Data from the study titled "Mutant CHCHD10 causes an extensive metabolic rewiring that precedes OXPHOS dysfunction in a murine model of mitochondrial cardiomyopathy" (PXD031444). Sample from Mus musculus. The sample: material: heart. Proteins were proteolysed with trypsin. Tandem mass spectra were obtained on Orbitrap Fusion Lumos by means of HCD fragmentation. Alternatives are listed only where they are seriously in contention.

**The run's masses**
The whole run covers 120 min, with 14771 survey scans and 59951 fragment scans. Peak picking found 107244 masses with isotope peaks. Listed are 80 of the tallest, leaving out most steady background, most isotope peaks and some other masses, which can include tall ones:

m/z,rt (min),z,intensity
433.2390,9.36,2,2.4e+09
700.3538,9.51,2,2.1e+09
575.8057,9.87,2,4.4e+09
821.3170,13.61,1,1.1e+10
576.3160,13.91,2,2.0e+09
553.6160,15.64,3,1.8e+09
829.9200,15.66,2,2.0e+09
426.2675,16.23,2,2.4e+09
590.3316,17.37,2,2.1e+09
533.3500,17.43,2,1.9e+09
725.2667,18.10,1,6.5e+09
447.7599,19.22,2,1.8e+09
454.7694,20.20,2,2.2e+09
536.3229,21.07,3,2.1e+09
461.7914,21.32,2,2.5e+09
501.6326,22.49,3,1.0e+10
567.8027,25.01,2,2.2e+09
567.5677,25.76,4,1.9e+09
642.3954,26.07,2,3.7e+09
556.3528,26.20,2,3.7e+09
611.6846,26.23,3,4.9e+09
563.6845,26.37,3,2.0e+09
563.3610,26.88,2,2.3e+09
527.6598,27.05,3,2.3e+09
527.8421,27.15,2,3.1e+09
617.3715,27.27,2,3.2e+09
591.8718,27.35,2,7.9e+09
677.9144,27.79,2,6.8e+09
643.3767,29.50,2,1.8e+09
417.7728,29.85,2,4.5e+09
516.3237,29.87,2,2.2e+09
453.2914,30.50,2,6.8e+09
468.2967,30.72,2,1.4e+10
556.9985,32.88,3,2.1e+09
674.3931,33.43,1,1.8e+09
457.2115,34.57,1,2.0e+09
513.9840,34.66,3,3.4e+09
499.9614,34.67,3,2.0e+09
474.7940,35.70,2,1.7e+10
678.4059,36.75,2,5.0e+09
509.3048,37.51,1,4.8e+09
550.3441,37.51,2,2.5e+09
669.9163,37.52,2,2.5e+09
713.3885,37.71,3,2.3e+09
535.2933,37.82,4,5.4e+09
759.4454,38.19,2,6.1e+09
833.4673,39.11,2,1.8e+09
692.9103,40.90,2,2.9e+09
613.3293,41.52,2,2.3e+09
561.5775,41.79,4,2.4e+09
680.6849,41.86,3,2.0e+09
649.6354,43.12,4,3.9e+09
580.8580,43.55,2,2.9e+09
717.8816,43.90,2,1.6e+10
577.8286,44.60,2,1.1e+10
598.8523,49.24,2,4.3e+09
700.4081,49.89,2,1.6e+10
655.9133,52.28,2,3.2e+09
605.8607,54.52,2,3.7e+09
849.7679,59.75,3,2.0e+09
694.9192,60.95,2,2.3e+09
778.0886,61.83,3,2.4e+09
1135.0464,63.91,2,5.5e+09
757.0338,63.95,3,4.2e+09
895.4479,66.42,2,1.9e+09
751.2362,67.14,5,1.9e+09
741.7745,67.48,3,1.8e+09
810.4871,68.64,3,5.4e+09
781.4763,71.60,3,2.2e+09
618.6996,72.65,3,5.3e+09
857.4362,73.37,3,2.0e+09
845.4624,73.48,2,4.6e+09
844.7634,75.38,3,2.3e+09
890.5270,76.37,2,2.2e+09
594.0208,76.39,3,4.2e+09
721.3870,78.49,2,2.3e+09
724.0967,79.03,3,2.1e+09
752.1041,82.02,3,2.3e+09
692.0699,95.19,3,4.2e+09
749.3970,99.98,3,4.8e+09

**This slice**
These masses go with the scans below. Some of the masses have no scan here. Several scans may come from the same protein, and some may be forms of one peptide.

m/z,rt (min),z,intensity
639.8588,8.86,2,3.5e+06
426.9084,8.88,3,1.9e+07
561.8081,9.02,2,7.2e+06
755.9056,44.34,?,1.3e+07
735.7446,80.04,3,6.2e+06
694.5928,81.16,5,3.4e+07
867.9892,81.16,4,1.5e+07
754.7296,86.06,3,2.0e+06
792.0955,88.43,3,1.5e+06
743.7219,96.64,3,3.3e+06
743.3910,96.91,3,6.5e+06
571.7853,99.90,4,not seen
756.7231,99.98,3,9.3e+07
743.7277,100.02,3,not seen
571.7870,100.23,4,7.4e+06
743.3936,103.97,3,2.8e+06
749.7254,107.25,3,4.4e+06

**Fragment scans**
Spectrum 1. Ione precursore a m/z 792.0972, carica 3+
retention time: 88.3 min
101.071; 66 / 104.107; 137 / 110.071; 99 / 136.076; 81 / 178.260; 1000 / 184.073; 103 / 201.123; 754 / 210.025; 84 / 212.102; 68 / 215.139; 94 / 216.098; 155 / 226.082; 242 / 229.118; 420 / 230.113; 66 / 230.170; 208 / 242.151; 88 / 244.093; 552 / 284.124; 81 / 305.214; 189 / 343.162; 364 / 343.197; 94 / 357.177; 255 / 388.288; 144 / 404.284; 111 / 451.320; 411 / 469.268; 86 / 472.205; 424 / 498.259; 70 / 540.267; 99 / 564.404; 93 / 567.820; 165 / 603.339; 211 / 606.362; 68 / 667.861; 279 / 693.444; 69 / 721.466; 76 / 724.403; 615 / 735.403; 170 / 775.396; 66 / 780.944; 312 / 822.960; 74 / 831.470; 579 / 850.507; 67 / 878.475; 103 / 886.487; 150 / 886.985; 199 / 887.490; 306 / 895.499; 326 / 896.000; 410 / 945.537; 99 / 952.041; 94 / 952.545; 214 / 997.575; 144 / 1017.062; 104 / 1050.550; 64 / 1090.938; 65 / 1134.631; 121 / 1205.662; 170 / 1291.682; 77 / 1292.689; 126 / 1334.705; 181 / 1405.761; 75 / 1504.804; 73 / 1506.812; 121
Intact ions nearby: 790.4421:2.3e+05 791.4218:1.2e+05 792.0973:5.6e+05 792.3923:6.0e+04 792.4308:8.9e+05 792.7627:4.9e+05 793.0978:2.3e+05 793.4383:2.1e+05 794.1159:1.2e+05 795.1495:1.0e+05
What it could be:
- DLNELQTLIEAHFENRK(tmtpro) | 99%
From: Troponin T, cardiac muscle (Tnnt2, P50752)
Peak identities:
101.071: imm(Q)
110.071: imm(H)
201.123: a2
212.102: internal QT-H2O
215.139: internal TL
216.098: internal NE-CO
226.082: internal NE-H2O
229.118: b2
230.113: internal QT
242.151: internal LQ
244.093: internal NE
305.214: tag ion
343.162: b3
343.197: internal LQT
357.177: internal LNE
451.320: y1
472.205: b4
567.820: y6^2+
603.339: y7^2+
667.861: y8^2+
721.466: y3
724.403: y9^2+
780.944: y10^2+
822.960: y11-NH3^2+
831.470: y11^2+
850.507: y4
886.487: y12-H2O^2+
886.985: y12-NH3^2+
887.490: y12-NH3^2+ M+1
895.499: y12^2+
896.000: y12^2+ M+1
952.041: y13^2+
997.575: y5
1134.631: y6
1205.662: y7
1334.705: y8

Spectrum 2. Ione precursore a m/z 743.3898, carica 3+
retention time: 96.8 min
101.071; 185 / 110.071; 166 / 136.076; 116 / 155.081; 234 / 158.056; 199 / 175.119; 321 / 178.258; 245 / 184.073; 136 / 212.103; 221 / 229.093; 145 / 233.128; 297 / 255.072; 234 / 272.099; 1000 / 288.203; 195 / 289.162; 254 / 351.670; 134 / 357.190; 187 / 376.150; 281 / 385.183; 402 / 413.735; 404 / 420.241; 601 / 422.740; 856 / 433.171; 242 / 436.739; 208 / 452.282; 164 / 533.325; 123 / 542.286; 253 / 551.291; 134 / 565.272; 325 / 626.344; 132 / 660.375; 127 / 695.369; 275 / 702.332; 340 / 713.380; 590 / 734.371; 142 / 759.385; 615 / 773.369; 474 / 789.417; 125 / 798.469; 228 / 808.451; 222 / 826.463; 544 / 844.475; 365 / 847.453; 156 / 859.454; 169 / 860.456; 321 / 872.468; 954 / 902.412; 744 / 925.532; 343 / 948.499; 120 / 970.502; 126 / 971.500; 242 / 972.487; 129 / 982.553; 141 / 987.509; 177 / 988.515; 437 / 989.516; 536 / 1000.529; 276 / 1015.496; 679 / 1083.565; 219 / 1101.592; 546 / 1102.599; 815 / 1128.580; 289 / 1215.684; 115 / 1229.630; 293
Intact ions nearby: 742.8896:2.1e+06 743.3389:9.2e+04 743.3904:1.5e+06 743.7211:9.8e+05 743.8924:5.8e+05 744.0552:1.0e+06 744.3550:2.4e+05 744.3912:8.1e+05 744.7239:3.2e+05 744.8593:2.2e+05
What it could be:
- (tmtpro)-DLNELQT(-h2o)LIEAHFENR | 45%
- (tmtpro)-DLNE(-h2o)LQTLIEAHFENR | 35%
- other | 20%
The fragments leave the site open.
From: Troponin T, cardiac muscle (Tnnt2, P50752), if the peptide is right
Peak identities, assuming the first:
101.071: imm(Q)
110.071: imm(H)
175.119: y1
289.162: y2
351.670: y5^2+
420.241: b1
533.325: b2
565.272: y4
702.332: y5
759.385: b4-NH3
773.369: y6
872.468: b5-NH3
902.412: y7
970.502: b14^2+
1000.529: b6-NH3
1015.496: y8
1083.565: b7-NH3
1128.580: y9

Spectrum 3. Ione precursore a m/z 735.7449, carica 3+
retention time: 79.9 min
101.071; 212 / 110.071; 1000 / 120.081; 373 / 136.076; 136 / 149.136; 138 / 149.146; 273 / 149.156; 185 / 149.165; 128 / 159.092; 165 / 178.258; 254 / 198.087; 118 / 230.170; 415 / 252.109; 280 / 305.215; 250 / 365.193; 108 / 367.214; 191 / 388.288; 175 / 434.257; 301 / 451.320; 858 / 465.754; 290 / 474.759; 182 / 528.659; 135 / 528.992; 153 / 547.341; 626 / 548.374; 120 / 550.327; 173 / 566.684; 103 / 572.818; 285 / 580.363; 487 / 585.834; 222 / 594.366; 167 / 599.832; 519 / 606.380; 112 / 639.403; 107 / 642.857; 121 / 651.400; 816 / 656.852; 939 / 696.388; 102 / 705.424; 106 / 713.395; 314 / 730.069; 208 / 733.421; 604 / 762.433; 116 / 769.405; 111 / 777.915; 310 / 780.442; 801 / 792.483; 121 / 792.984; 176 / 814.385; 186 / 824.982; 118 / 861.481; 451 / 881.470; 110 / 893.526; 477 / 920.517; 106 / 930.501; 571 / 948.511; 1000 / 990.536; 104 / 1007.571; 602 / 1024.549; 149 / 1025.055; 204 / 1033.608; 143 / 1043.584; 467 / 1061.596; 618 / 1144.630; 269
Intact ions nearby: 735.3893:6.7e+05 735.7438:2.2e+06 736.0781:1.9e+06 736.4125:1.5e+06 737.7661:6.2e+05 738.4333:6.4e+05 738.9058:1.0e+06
What it could be:
- (tmtpro)-ELWQSIHNLEAEK(tmtpro) | 99%
From: Troponin T, cardiac muscle (Tnnt2, P50752)
Peak identities:
101.071: imm(Q)
110.071: imm(H)
159.092: imm(W)
252.109: internal HN
305.215: tag ion
365.193: internal IHN
434.257: b1
451.320: y1
547.341: b2
572.818: y7^2+
580.363: y2
599.832: b7^2+
651.400: y3
656.852: b8^2+
705.424: a3
713.395: b9^2+
730.069: p-NH3^3+
733.421: b3
762.433: y4-H2O
769.405: b10-NH3^2+
777.915: b10^2+
780.442: y4
861.481: b4
893.526: y5
920.517: a5
930.501: b5-H2O
948.511: b5
990.536: y6-NH3
1007.571: y6
1043.584: b6-H2O
1061.596: b6
1144.630: y7

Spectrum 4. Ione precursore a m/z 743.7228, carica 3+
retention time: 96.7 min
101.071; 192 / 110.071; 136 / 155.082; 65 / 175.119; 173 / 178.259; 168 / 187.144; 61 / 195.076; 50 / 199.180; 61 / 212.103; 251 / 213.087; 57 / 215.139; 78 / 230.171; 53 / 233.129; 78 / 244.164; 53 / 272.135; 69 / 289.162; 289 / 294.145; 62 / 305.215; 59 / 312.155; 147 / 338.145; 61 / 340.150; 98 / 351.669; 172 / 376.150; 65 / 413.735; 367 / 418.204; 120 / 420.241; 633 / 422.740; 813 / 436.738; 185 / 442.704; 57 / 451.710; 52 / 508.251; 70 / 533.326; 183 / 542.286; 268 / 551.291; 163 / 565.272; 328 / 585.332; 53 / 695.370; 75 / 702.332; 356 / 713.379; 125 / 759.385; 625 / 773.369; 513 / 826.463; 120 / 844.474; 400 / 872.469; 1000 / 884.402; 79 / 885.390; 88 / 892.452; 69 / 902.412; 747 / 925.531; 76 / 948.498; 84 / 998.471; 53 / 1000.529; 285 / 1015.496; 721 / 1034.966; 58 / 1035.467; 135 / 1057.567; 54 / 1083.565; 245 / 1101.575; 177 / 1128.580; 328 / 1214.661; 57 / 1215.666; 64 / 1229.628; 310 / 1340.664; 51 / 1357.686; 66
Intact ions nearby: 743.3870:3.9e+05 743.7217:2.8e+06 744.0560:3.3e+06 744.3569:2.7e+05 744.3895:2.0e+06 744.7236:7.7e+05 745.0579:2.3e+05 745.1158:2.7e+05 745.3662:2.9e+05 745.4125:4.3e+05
What it could be:
- (tmtpro)-DLN(-nh3)ELQTLIEAHFENR | 75%
- other | 25%
From: Troponin T, cardiac muscle (Tnnt2, P50752), if the peptide is right
Peak identities:
101.071: imm(Q)
110.071: imm(H)
175.119: y1
187.144: internal TL-CO
215.139: internal TL
272.135: y2-NH3
289.162: y2
305.215: tag ion
338.145: internal EAH
340.150: internal LN(-nh3)E
351.669: y5^2+
418.204: y3
420.241: b1
442.704: y7-H2O^2+
451.710: y7^2+
508.251: y8^2+
533.326: b2
565.272: y4
702.332: y5
759.385: b4
773.369: y6
844.474: a5
872.469: b5
884.402: y7-H2O
885.390: y7-NH3
902.412: y7
998.471: y8-NH3
1000.529: b6
1015.496: y8
1083.565: b7-H2O
1101.575: b7
1128.580: y9
1214.661: b8
1215.666: b8 M+1
1229.628: y10
1340.664: y11-NH3
1357.686: y11

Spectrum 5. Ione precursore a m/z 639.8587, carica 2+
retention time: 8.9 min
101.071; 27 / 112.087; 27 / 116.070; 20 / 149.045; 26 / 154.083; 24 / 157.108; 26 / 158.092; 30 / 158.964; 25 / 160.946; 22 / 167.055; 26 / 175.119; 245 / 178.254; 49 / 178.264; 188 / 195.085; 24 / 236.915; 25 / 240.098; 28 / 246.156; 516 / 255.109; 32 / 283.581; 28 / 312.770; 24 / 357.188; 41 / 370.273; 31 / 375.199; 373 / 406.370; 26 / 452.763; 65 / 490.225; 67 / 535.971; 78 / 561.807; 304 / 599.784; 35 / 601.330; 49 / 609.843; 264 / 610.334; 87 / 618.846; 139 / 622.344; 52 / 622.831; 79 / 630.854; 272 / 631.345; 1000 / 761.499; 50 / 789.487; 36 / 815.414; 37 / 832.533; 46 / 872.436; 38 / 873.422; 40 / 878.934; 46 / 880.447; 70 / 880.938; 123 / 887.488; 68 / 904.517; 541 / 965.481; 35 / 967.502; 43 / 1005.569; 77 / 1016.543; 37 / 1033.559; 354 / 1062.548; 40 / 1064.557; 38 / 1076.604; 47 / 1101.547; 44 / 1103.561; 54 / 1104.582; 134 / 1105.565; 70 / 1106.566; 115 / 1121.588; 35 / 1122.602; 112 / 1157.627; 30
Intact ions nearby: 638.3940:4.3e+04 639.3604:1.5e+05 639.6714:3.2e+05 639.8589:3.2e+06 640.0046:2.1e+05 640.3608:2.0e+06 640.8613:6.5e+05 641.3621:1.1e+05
What it could be:
- RK(tmtpro)AEDEAR | 98%
From: Troponin T, cardiac muscle (Tnnt2, P50752)
Peak identities:
112.087: imm(R-NH3)
157.108: y1-H2O
158.092: y1-NH3
175.119: y1
246.156: y2
357.188: y3-H2O
375.199: y3
452.763: b5^2+
490.225: y4
561.807: y7^2+
630.854: p-H2O^2+
631.345: p-NH3^2+
761.499: a4
789.487: b4
887.488: b5-NH3
904.517: b5
1005.569: a6
1033.559: b6
1122.602: y7

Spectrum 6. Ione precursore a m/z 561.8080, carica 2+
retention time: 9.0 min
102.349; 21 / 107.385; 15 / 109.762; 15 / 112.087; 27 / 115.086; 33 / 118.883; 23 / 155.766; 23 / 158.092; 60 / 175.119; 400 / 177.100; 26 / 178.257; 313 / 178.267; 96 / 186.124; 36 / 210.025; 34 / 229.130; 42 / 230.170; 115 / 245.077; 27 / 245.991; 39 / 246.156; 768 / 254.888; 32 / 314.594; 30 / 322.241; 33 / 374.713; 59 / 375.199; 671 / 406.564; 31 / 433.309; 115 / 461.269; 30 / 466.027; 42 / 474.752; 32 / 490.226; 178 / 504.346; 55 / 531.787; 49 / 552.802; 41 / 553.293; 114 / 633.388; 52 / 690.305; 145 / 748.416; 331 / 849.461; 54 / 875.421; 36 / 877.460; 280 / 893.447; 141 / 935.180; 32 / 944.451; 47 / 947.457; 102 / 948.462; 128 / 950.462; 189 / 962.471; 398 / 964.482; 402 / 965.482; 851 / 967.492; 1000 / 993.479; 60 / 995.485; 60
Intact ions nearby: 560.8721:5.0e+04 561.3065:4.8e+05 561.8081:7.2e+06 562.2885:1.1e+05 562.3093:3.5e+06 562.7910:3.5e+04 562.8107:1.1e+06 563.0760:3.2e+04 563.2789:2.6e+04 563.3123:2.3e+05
Relative to scan 5, this peptide measures about 156.10 Da lighter. Shared peaks include scan 5's y1, y2, y3 and y4. Moved by the same mass, divided by the ion's charge: that scan's b4 to 633.388 (b3 here), b5 to 748.416 (b4 here), b5^2+ to 374.713 (b4^2+ here), b6 to 877.460 (b5 here).
What it could be:
- (tmtpro)-KAEDEAR | 75%
- K(tmtpro)AEDEAR | 10%
- other | 15%
The fragments leave the site open.
From: Troponin T, cardiac muscle (Tnnt2, P50752)
Peak identities, assuming the first:
112.087: imm(R-NH3)
158.092: y1-NH3
175.119: y1
229.130: y2-NH3
245.077: internal ED
246.156: y2
374.713: b4^2+
375.199: y3
433.309: b1
474.752: b6^2+
490.226: y4
504.346: b2
552.802: p-H2O^2+
553.293: p-NH3^2+
633.388: b3
690.305: y6
748.416: b4
849.461: a5
877.460: b5

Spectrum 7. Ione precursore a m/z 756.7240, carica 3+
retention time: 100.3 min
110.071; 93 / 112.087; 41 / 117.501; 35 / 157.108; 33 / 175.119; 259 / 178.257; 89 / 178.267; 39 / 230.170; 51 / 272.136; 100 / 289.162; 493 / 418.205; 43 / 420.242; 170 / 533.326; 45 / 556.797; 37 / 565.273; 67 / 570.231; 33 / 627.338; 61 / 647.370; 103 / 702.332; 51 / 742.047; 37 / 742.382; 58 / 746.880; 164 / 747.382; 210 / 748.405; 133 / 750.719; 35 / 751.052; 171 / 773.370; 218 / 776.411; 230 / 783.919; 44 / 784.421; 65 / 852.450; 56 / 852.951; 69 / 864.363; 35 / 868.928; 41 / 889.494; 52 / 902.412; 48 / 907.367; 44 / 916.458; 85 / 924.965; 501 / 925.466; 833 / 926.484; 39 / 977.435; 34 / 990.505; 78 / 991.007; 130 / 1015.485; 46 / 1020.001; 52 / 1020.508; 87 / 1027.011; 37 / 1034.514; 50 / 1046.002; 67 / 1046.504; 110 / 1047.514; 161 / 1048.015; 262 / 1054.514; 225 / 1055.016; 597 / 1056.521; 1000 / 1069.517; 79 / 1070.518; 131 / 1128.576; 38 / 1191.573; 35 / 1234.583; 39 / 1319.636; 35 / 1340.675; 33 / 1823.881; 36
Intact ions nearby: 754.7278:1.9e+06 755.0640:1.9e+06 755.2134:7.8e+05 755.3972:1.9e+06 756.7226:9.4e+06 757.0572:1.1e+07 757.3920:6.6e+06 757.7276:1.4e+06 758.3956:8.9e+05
What it could be: no reliable match

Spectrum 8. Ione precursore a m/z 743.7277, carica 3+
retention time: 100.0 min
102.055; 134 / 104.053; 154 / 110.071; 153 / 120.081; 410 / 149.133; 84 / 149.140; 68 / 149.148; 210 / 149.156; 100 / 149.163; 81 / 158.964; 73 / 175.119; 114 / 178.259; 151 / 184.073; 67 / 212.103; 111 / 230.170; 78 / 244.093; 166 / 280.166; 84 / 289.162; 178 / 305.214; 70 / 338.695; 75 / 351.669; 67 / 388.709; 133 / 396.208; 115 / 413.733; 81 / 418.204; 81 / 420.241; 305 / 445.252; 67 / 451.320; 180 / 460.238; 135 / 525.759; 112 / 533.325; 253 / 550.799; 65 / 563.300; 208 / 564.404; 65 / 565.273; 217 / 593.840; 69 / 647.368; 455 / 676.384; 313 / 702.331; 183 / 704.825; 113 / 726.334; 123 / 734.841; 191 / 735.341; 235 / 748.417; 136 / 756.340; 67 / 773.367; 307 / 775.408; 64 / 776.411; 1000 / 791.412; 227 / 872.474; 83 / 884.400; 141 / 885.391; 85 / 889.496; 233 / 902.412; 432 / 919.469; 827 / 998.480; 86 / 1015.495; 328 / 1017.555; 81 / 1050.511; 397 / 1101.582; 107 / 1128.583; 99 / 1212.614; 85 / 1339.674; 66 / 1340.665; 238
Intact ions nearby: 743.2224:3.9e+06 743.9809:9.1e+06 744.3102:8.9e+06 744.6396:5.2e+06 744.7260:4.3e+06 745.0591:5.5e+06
What it could be: no confident match

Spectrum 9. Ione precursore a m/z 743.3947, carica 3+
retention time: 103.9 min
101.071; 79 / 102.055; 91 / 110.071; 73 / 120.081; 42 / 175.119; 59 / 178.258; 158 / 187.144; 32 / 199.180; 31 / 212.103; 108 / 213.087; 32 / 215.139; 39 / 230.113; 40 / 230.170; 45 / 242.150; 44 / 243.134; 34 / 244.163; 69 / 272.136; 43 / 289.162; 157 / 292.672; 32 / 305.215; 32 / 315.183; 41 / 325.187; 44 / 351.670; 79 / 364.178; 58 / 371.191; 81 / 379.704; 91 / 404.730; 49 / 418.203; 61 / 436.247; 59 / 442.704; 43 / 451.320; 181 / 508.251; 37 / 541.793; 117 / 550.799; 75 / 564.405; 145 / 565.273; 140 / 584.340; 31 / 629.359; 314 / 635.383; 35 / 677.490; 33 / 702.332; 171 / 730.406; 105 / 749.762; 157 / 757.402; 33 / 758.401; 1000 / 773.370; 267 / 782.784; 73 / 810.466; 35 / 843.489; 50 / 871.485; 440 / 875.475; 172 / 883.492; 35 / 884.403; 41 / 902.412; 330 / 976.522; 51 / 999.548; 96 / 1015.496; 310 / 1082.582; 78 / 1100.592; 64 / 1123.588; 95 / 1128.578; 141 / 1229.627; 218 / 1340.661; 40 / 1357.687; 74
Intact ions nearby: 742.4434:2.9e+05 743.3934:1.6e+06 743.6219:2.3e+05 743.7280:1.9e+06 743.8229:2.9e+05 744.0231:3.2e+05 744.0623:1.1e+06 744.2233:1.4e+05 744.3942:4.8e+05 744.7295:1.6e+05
What it could be:
- (tmtpro)-D(-h2o)LNELQTLIEAHFENR | 85%
- other | 15%
From: Troponin T, cardiac muscle (Tnnt2, P50752)
Peak identities:
101.071: imm(Q)
102.055: imm(E)
110.071: imm(H)
120.081: imm(F)
175.119: y1
187.144: internal TL-CO
212.103: internal QT-H2O
215.139: internal TL
230.113: internal QT
242.150: internal LQ
243.134: internal EL
272.136: y2-NH3
289.162: y2
305.215: tag ion
351.670: y5^2+
371.191: internal ELQ
418.203: y3
442.704: y7-H2O^2+
508.251: y8^2+
565.273: y4
629.359: b3
702.332: y5
730.406: a4
758.401: b4
773.370: y6
843.489: a5
871.485: b5
884.403: y7-H2O
902.412: y7
999.548: b6
1015.496: y8
1082.582: b7-H2O
1100.592: b7
1128.578: y9
1229.627: y10
1340.661: y11-NH3
1357.687: y11

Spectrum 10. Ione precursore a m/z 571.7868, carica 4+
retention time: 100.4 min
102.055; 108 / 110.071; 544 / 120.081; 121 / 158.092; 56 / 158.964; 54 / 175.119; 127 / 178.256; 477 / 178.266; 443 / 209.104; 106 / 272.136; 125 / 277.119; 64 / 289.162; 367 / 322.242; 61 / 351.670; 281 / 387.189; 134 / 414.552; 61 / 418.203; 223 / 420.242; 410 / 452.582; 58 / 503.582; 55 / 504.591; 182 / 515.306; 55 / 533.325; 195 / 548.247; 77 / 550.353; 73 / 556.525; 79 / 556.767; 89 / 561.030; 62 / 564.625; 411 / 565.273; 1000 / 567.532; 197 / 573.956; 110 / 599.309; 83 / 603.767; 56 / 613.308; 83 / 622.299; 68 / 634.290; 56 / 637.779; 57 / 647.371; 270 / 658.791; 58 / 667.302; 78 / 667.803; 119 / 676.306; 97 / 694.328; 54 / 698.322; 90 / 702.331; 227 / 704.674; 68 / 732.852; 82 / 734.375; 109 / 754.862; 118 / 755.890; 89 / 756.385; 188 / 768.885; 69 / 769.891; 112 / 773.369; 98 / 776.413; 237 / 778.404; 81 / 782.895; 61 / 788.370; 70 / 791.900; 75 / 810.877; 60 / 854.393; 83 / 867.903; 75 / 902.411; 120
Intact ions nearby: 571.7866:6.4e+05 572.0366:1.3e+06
Compared with scan 9, the neutral mass is about 55.96 Da heavier. Recurring here: scan 9's y1, y2, y3, y4, y5, y5^2+ and y6.
What it could be:
- (tmtpro)-DLNELQTLIEAHFENR with a calcium ion in place of two protons (+37.947 Da); the site is not settled | 90%
From: Troponin T, cardiac muscle (Tnnt2, P50752)
Peak identities:
102.055: imm(E)
110.071: imm(H)
120.081: imm(F)
158.092: y1-NH3
175.119: y1
209.104: internal AH
272.136: y2-NH3
277.119: internal FE
289.162: y2
351.670: y5^2+
387.189: y6^2+
418.203: y3
420.242: b1
503.582: y12^3+
533.325: b2
548.247: y4-NH3
565.273: y4
567.532: p-NH3^4+
622.299: y15^3+
634.290: y10^2+
647.371: b3
698.322: y11^2+
702.331: y5
754.862: y12^2+
773.369: y6
776.413: b4
810.877: y13-NH3^2+

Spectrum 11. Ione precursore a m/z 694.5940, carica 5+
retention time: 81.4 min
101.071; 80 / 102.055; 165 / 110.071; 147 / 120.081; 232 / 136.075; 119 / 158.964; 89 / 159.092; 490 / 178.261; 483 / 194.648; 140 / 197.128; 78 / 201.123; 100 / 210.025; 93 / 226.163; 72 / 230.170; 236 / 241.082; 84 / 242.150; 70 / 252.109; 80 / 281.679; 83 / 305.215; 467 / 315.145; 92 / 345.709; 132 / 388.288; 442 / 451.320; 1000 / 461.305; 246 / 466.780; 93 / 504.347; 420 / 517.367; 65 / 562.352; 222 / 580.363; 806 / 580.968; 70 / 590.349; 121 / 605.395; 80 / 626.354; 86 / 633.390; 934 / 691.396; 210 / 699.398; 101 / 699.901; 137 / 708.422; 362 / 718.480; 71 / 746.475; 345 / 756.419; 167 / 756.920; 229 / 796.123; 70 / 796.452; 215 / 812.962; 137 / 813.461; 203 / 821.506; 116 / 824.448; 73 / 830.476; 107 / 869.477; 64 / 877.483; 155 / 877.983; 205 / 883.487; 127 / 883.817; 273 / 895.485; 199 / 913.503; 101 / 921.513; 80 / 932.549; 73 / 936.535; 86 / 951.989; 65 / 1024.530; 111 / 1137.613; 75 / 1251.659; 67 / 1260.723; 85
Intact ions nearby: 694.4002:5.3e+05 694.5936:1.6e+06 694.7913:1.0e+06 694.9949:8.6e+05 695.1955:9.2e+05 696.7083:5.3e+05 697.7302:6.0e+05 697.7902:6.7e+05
What it could be:
- AK(tmtpro)ELWQSIHNLEAEK(tmtpro)FDLQEK(tmtpro) | 99%
From: Troponin T, cardiac muscle (Tnnt2, P50752)
Peak identities:
101.071: imm(Q)
102.055: imm(E)
110.071: imm(H)
120.081: imm(F)
159.092: imm(W)
201.123: internal SI
226.163: y1^2+
242.150: internal LQ
252.109: internal HN
281.679: y2-H2O^2+
305.215: tag ion
315.145: internal WQ
345.709: y3-H2O^2+
451.320: y1
466.780: b5^2+
504.347: b2
562.352: y2-H2O
580.363: y2
605.395: a3
633.390: b3
691.396: y12^3+
699.398: b9^2+
699.901: b9^2+ M+1
708.422: y3
718.480: a4
746.475: b4
756.419: b10^2+
756.920: b10^2+ M+1
796.123: b15^3+
812.962: b11^2+
813.461: b11^2+ M+1
821.506: y4
824.448: internal EK(tmtpro)FD
877.483: b12^2+
877.983: b12^2+ M+1
883.487: b17^3+
883.817: b17^3+ M+1
932.549: b5
936.535: y5
1260.723: b8

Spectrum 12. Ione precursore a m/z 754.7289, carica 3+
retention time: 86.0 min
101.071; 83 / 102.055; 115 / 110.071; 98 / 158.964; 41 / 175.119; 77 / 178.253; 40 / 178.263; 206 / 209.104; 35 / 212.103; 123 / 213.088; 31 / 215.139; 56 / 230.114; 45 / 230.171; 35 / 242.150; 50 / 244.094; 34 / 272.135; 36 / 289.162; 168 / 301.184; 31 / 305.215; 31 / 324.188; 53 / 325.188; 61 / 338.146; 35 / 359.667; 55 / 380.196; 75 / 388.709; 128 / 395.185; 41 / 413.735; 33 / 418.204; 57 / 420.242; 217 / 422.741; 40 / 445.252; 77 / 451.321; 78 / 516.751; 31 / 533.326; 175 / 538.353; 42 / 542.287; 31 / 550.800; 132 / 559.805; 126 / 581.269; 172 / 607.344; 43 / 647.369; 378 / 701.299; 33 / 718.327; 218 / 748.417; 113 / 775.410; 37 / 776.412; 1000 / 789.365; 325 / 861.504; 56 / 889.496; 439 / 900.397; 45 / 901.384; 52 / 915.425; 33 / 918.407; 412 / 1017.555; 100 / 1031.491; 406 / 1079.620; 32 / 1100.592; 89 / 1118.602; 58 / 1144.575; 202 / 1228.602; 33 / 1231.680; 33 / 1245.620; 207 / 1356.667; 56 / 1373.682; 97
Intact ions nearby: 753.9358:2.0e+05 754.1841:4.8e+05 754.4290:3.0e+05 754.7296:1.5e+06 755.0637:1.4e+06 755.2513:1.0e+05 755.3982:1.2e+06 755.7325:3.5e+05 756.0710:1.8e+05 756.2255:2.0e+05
What it could be: unidentified

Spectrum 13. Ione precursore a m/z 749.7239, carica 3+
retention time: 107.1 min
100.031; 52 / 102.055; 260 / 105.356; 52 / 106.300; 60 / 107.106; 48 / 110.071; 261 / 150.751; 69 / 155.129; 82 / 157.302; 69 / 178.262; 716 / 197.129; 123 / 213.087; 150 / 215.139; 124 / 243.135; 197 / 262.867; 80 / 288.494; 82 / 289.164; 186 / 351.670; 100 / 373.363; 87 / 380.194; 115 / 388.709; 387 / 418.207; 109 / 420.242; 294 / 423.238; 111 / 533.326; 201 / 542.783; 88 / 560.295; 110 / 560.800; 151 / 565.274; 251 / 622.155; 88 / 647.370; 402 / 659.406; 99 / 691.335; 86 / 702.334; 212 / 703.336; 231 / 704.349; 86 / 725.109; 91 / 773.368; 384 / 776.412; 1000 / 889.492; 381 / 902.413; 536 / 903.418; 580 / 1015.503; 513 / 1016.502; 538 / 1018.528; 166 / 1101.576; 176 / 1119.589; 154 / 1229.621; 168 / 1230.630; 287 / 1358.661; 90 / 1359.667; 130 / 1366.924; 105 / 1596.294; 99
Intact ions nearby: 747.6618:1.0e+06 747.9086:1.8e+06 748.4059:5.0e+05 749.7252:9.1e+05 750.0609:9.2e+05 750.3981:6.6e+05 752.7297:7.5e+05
Compared with scan 9, this peptide measures about 18.99 Da heavier. Recurring here: scan 9's y3, y4, y5, y5^2+, y6, y7, y8 and y10. Shifted by that mass: that scan's b6 to 1018.528, b7 to 1119.589.
What it could be:
- (tmtpro)-DLNELQ(deam)TLIEAHFENR | 99%
From: Troponin T, cardiac muscle (Tnnt2, P50752)
Peak identities:
102.055: imm(E)
110.071: imm(H)
197.129: internal TL-H2O
215.139: internal TL
243.135: internal EL
289.164: y2
351.670: y5^2+
418.207: y3
420.242: b1
533.326: b2
565.274: y4
647.370: b3
702.334: y5
773.368: y6
776.412: b4
889.492: b5
902.413: y7
903.418: y7 M+1
1015.503: y8
1016.502: y8 M+1
1018.528: b6
1101.576: b7-H2O
1119.589: b7
1229.621: y10
1358.661: y11
1359.667: y11 M+1

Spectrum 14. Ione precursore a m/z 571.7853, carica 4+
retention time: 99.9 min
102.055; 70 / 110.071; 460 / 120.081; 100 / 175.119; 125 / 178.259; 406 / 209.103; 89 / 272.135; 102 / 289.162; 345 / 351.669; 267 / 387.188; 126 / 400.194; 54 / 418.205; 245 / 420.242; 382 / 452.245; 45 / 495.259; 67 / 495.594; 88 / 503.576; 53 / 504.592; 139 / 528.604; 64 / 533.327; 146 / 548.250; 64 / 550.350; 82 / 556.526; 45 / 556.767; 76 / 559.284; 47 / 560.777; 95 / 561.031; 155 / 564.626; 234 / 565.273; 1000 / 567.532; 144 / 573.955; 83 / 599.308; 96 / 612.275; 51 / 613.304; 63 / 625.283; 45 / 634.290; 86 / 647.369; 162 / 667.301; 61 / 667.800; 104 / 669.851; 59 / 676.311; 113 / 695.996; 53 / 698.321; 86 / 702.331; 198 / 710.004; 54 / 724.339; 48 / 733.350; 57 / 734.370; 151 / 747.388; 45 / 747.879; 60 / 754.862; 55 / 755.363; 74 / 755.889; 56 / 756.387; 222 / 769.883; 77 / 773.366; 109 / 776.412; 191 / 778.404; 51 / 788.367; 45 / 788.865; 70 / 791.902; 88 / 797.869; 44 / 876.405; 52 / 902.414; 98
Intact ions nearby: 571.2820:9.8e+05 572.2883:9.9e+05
The same precursor as scan 10. Recurring here: scan 10's y5, y5^2+, y6, y6^2+, y10^2+, y11^2+, y12^2+ and y12^3+.
What it could be:
- (tmtpro)-DLNELQTLIEAHFENR, carrying a calcium ion in place of two protons (+37.947 Da) at an undetermined site | 90%
From: Troponin T, cardiac muscle (Tnnt2, P50752)
Peak identities:
102.055: imm(E)
110.071: imm(H)
120.081: imm(F)
175.119: y1
209.103: internal AH
272.135: y2-NH3
289.162: y2
351.669: y5^2+
387.188: y6^2+
400.194: y3-H2O
418.205: y3
420.242: b1
503.576: y12^3+
533.327: b2
548.250: y4-NH3
565.273: y4
567.532: p-NH3^4+
625.283: y10-H2O^2+
634.290: y10^2+
647.369: b3
698.321: y11^2+
702.331: y5
754.862: y12^2+
755.363: y6-H2O
773.366: y6
776.412: b4
876.405: y14^2+

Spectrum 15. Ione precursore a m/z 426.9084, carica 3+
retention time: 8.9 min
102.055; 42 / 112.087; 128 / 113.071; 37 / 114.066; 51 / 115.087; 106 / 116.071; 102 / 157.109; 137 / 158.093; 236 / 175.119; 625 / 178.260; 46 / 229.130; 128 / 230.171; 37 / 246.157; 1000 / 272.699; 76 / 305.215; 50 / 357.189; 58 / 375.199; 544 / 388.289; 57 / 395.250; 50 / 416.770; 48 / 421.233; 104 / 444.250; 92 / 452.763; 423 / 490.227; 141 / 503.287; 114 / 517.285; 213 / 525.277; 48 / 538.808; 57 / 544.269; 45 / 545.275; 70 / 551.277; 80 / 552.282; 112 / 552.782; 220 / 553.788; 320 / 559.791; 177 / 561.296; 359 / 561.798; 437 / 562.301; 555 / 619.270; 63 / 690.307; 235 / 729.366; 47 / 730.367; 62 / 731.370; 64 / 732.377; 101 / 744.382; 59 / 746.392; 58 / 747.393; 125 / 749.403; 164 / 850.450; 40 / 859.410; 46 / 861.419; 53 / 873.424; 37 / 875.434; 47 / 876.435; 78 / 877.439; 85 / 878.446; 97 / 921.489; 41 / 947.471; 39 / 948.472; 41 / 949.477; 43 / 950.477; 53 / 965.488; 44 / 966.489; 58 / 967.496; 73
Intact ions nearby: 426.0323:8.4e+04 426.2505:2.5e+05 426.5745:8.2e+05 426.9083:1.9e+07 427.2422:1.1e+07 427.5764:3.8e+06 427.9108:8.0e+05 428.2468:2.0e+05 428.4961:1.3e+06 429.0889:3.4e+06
Same neutral mass as scan 5, at another charge and at about the same time. Shared peaks include scan 5's b5^2+, y1, y2, y3 and y4.
What it could be:
- RK(tmtpro)AEDEAR | 99%
From: Troponin T, cardiac muscle (Tnnt2, P50752)
Peak identities:
102.055: imm(E)
112.087: imm(R-NH3)
157.109: y1-H2O
158.093: y1-NH3
175.119: y1
229.130: y2-NH3
246.157: y2
305.215: tag ion
357.189: y3-H2O
375.199: y3
395.250: b4^2+
421.233: p-NH3^3+
444.250: b5-NH3^2+
452.763: b5^2+
490.227: y4
517.285: b6^2+
619.270: y5
690.307: y6

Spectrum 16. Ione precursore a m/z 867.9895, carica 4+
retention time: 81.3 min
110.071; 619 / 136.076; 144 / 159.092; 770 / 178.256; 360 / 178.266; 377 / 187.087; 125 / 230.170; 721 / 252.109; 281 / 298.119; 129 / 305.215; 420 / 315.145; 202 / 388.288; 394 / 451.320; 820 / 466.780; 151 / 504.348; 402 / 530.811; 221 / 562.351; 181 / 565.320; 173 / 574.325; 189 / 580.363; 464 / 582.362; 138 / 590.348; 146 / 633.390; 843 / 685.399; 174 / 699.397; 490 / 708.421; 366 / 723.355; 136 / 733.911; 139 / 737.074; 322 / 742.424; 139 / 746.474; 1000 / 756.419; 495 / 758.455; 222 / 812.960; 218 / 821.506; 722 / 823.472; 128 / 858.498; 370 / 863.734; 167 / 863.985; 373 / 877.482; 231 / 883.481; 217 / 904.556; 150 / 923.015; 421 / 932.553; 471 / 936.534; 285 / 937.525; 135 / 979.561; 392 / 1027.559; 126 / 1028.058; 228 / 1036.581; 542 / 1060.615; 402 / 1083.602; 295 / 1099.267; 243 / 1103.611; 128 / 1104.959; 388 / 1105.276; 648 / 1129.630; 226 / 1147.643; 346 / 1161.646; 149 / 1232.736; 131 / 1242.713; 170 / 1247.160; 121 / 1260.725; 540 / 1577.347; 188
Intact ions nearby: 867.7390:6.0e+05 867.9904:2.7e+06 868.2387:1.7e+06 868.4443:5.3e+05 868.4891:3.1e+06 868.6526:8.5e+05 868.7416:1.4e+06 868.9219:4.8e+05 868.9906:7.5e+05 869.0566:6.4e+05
The same neutral mass as scan 11, in a different charge state and at about the same time. Shared peaks include scan 11's b11^2+, b12^2+, b17^3+, y1, y2, y3, y4 and y5.
What it could be:
- AK(tmtpro)ELWQSIHNLEAEK(tmtpro)FDLQEK(tmtpro) | 98%
From: Troponin T, cardiac muscle (Tnnt2, P50752)
Peak identities:
110.071: imm(H)
159.092: imm(W)
252.109: internal HN
305.215: tag ion
315.145: internal WQ
451.320: y1
466.780: b5^2+
504.348: b2
530.811: b6^2+
562.351: y2-H2O
565.320: b7-H2O^2+
574.325: b7^2+
580.363: y2
633.390: b3
699.397: b9^2+
708.421: y3
737.074: y13^3+
746.474: b4
756.419: b10^2+
758.455: y7^2+
812.960: b11^2+
821.506: y4
858.498: y9^2+
863.734: p-NH3^4+
863.985: p-NH3^4+ M+1
877.482: b12^2+
883.481: b17^3+
904.556: a5
923.015: y10^2+
932.553: b5
936.534: y5
979.561: y11^2+
1028.058: y12-NH3^2+
1036.581: y12^2+
1060.615: b6
1083.602: y6
1129.630: b7-H2O
1147.643: b7
1161.646: y14^2+
1232.736: a8
1242.713: b8-H2O
1260.725: b8

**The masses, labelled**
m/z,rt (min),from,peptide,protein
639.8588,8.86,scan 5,RK(tmtpro)AEDEAR,Tnnt2
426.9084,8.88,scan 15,RK(tmtpro)AEDEAR,Tnnt2
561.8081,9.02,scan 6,(tmtpro)-KAEDEAR (site uncertain),Tnnt2
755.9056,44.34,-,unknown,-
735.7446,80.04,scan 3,(tmtpro)-ELWQSIHNLEAEK(tmtpro),Tnnt2
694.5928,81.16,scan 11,AK(tmtpro)ELWQSIHNLEAEK(tmtpro)FDLQEK(tmtpro),Tnnt2
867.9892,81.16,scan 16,AK(tmtpro)ELWQSIHNLEAEK(tmtpro)FDLQEK(tmtpro),Tnnt2
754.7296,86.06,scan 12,unknown,-
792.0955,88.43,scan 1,DLNELQTLIEAHFENRK(tmtpro),Tnnt2
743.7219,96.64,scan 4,(tmtpro)-DLN(-nh3)ELQTLIEAHFENR (uncertain),"Tnnt2, if the peptide is right"
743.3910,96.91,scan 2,(tmtpro)-DLNELQT(-h2o)LIEAHFENR (only a guess),"Tnnt2, if the peptide is right"
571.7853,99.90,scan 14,(tmtpro)-DLNELQTLIEAHFENR with a calcium ion in place of two protons (+37.947 Da) (unlocalised),Tnnt2
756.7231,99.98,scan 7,unknown,-
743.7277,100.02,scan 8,unknown,-
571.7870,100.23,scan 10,(tmtpro)-DLNELQTLIEAHFENR with a calcium ion in place of two protons (+37.947 Da); the site is not settled,Tnnt2
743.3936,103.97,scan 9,(tmtpro)-D(-h2o)LNELQTLIEAHFENR,Tnnt2
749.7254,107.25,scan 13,(tmtpro)-DLNELQ(deam)TLIEAHFENR,Tnnt2

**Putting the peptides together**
- Scans 1, 3, 5, 6, 9, 10, 11, 13, 14, 15 and 16: 6 peptides of Troponin T, cardiac muscle (Tnnt2, P50752). These scans cover residues 111-127, 179-186 and 246-266 of its 301 residues. Scans 2 and 4 may belong here too.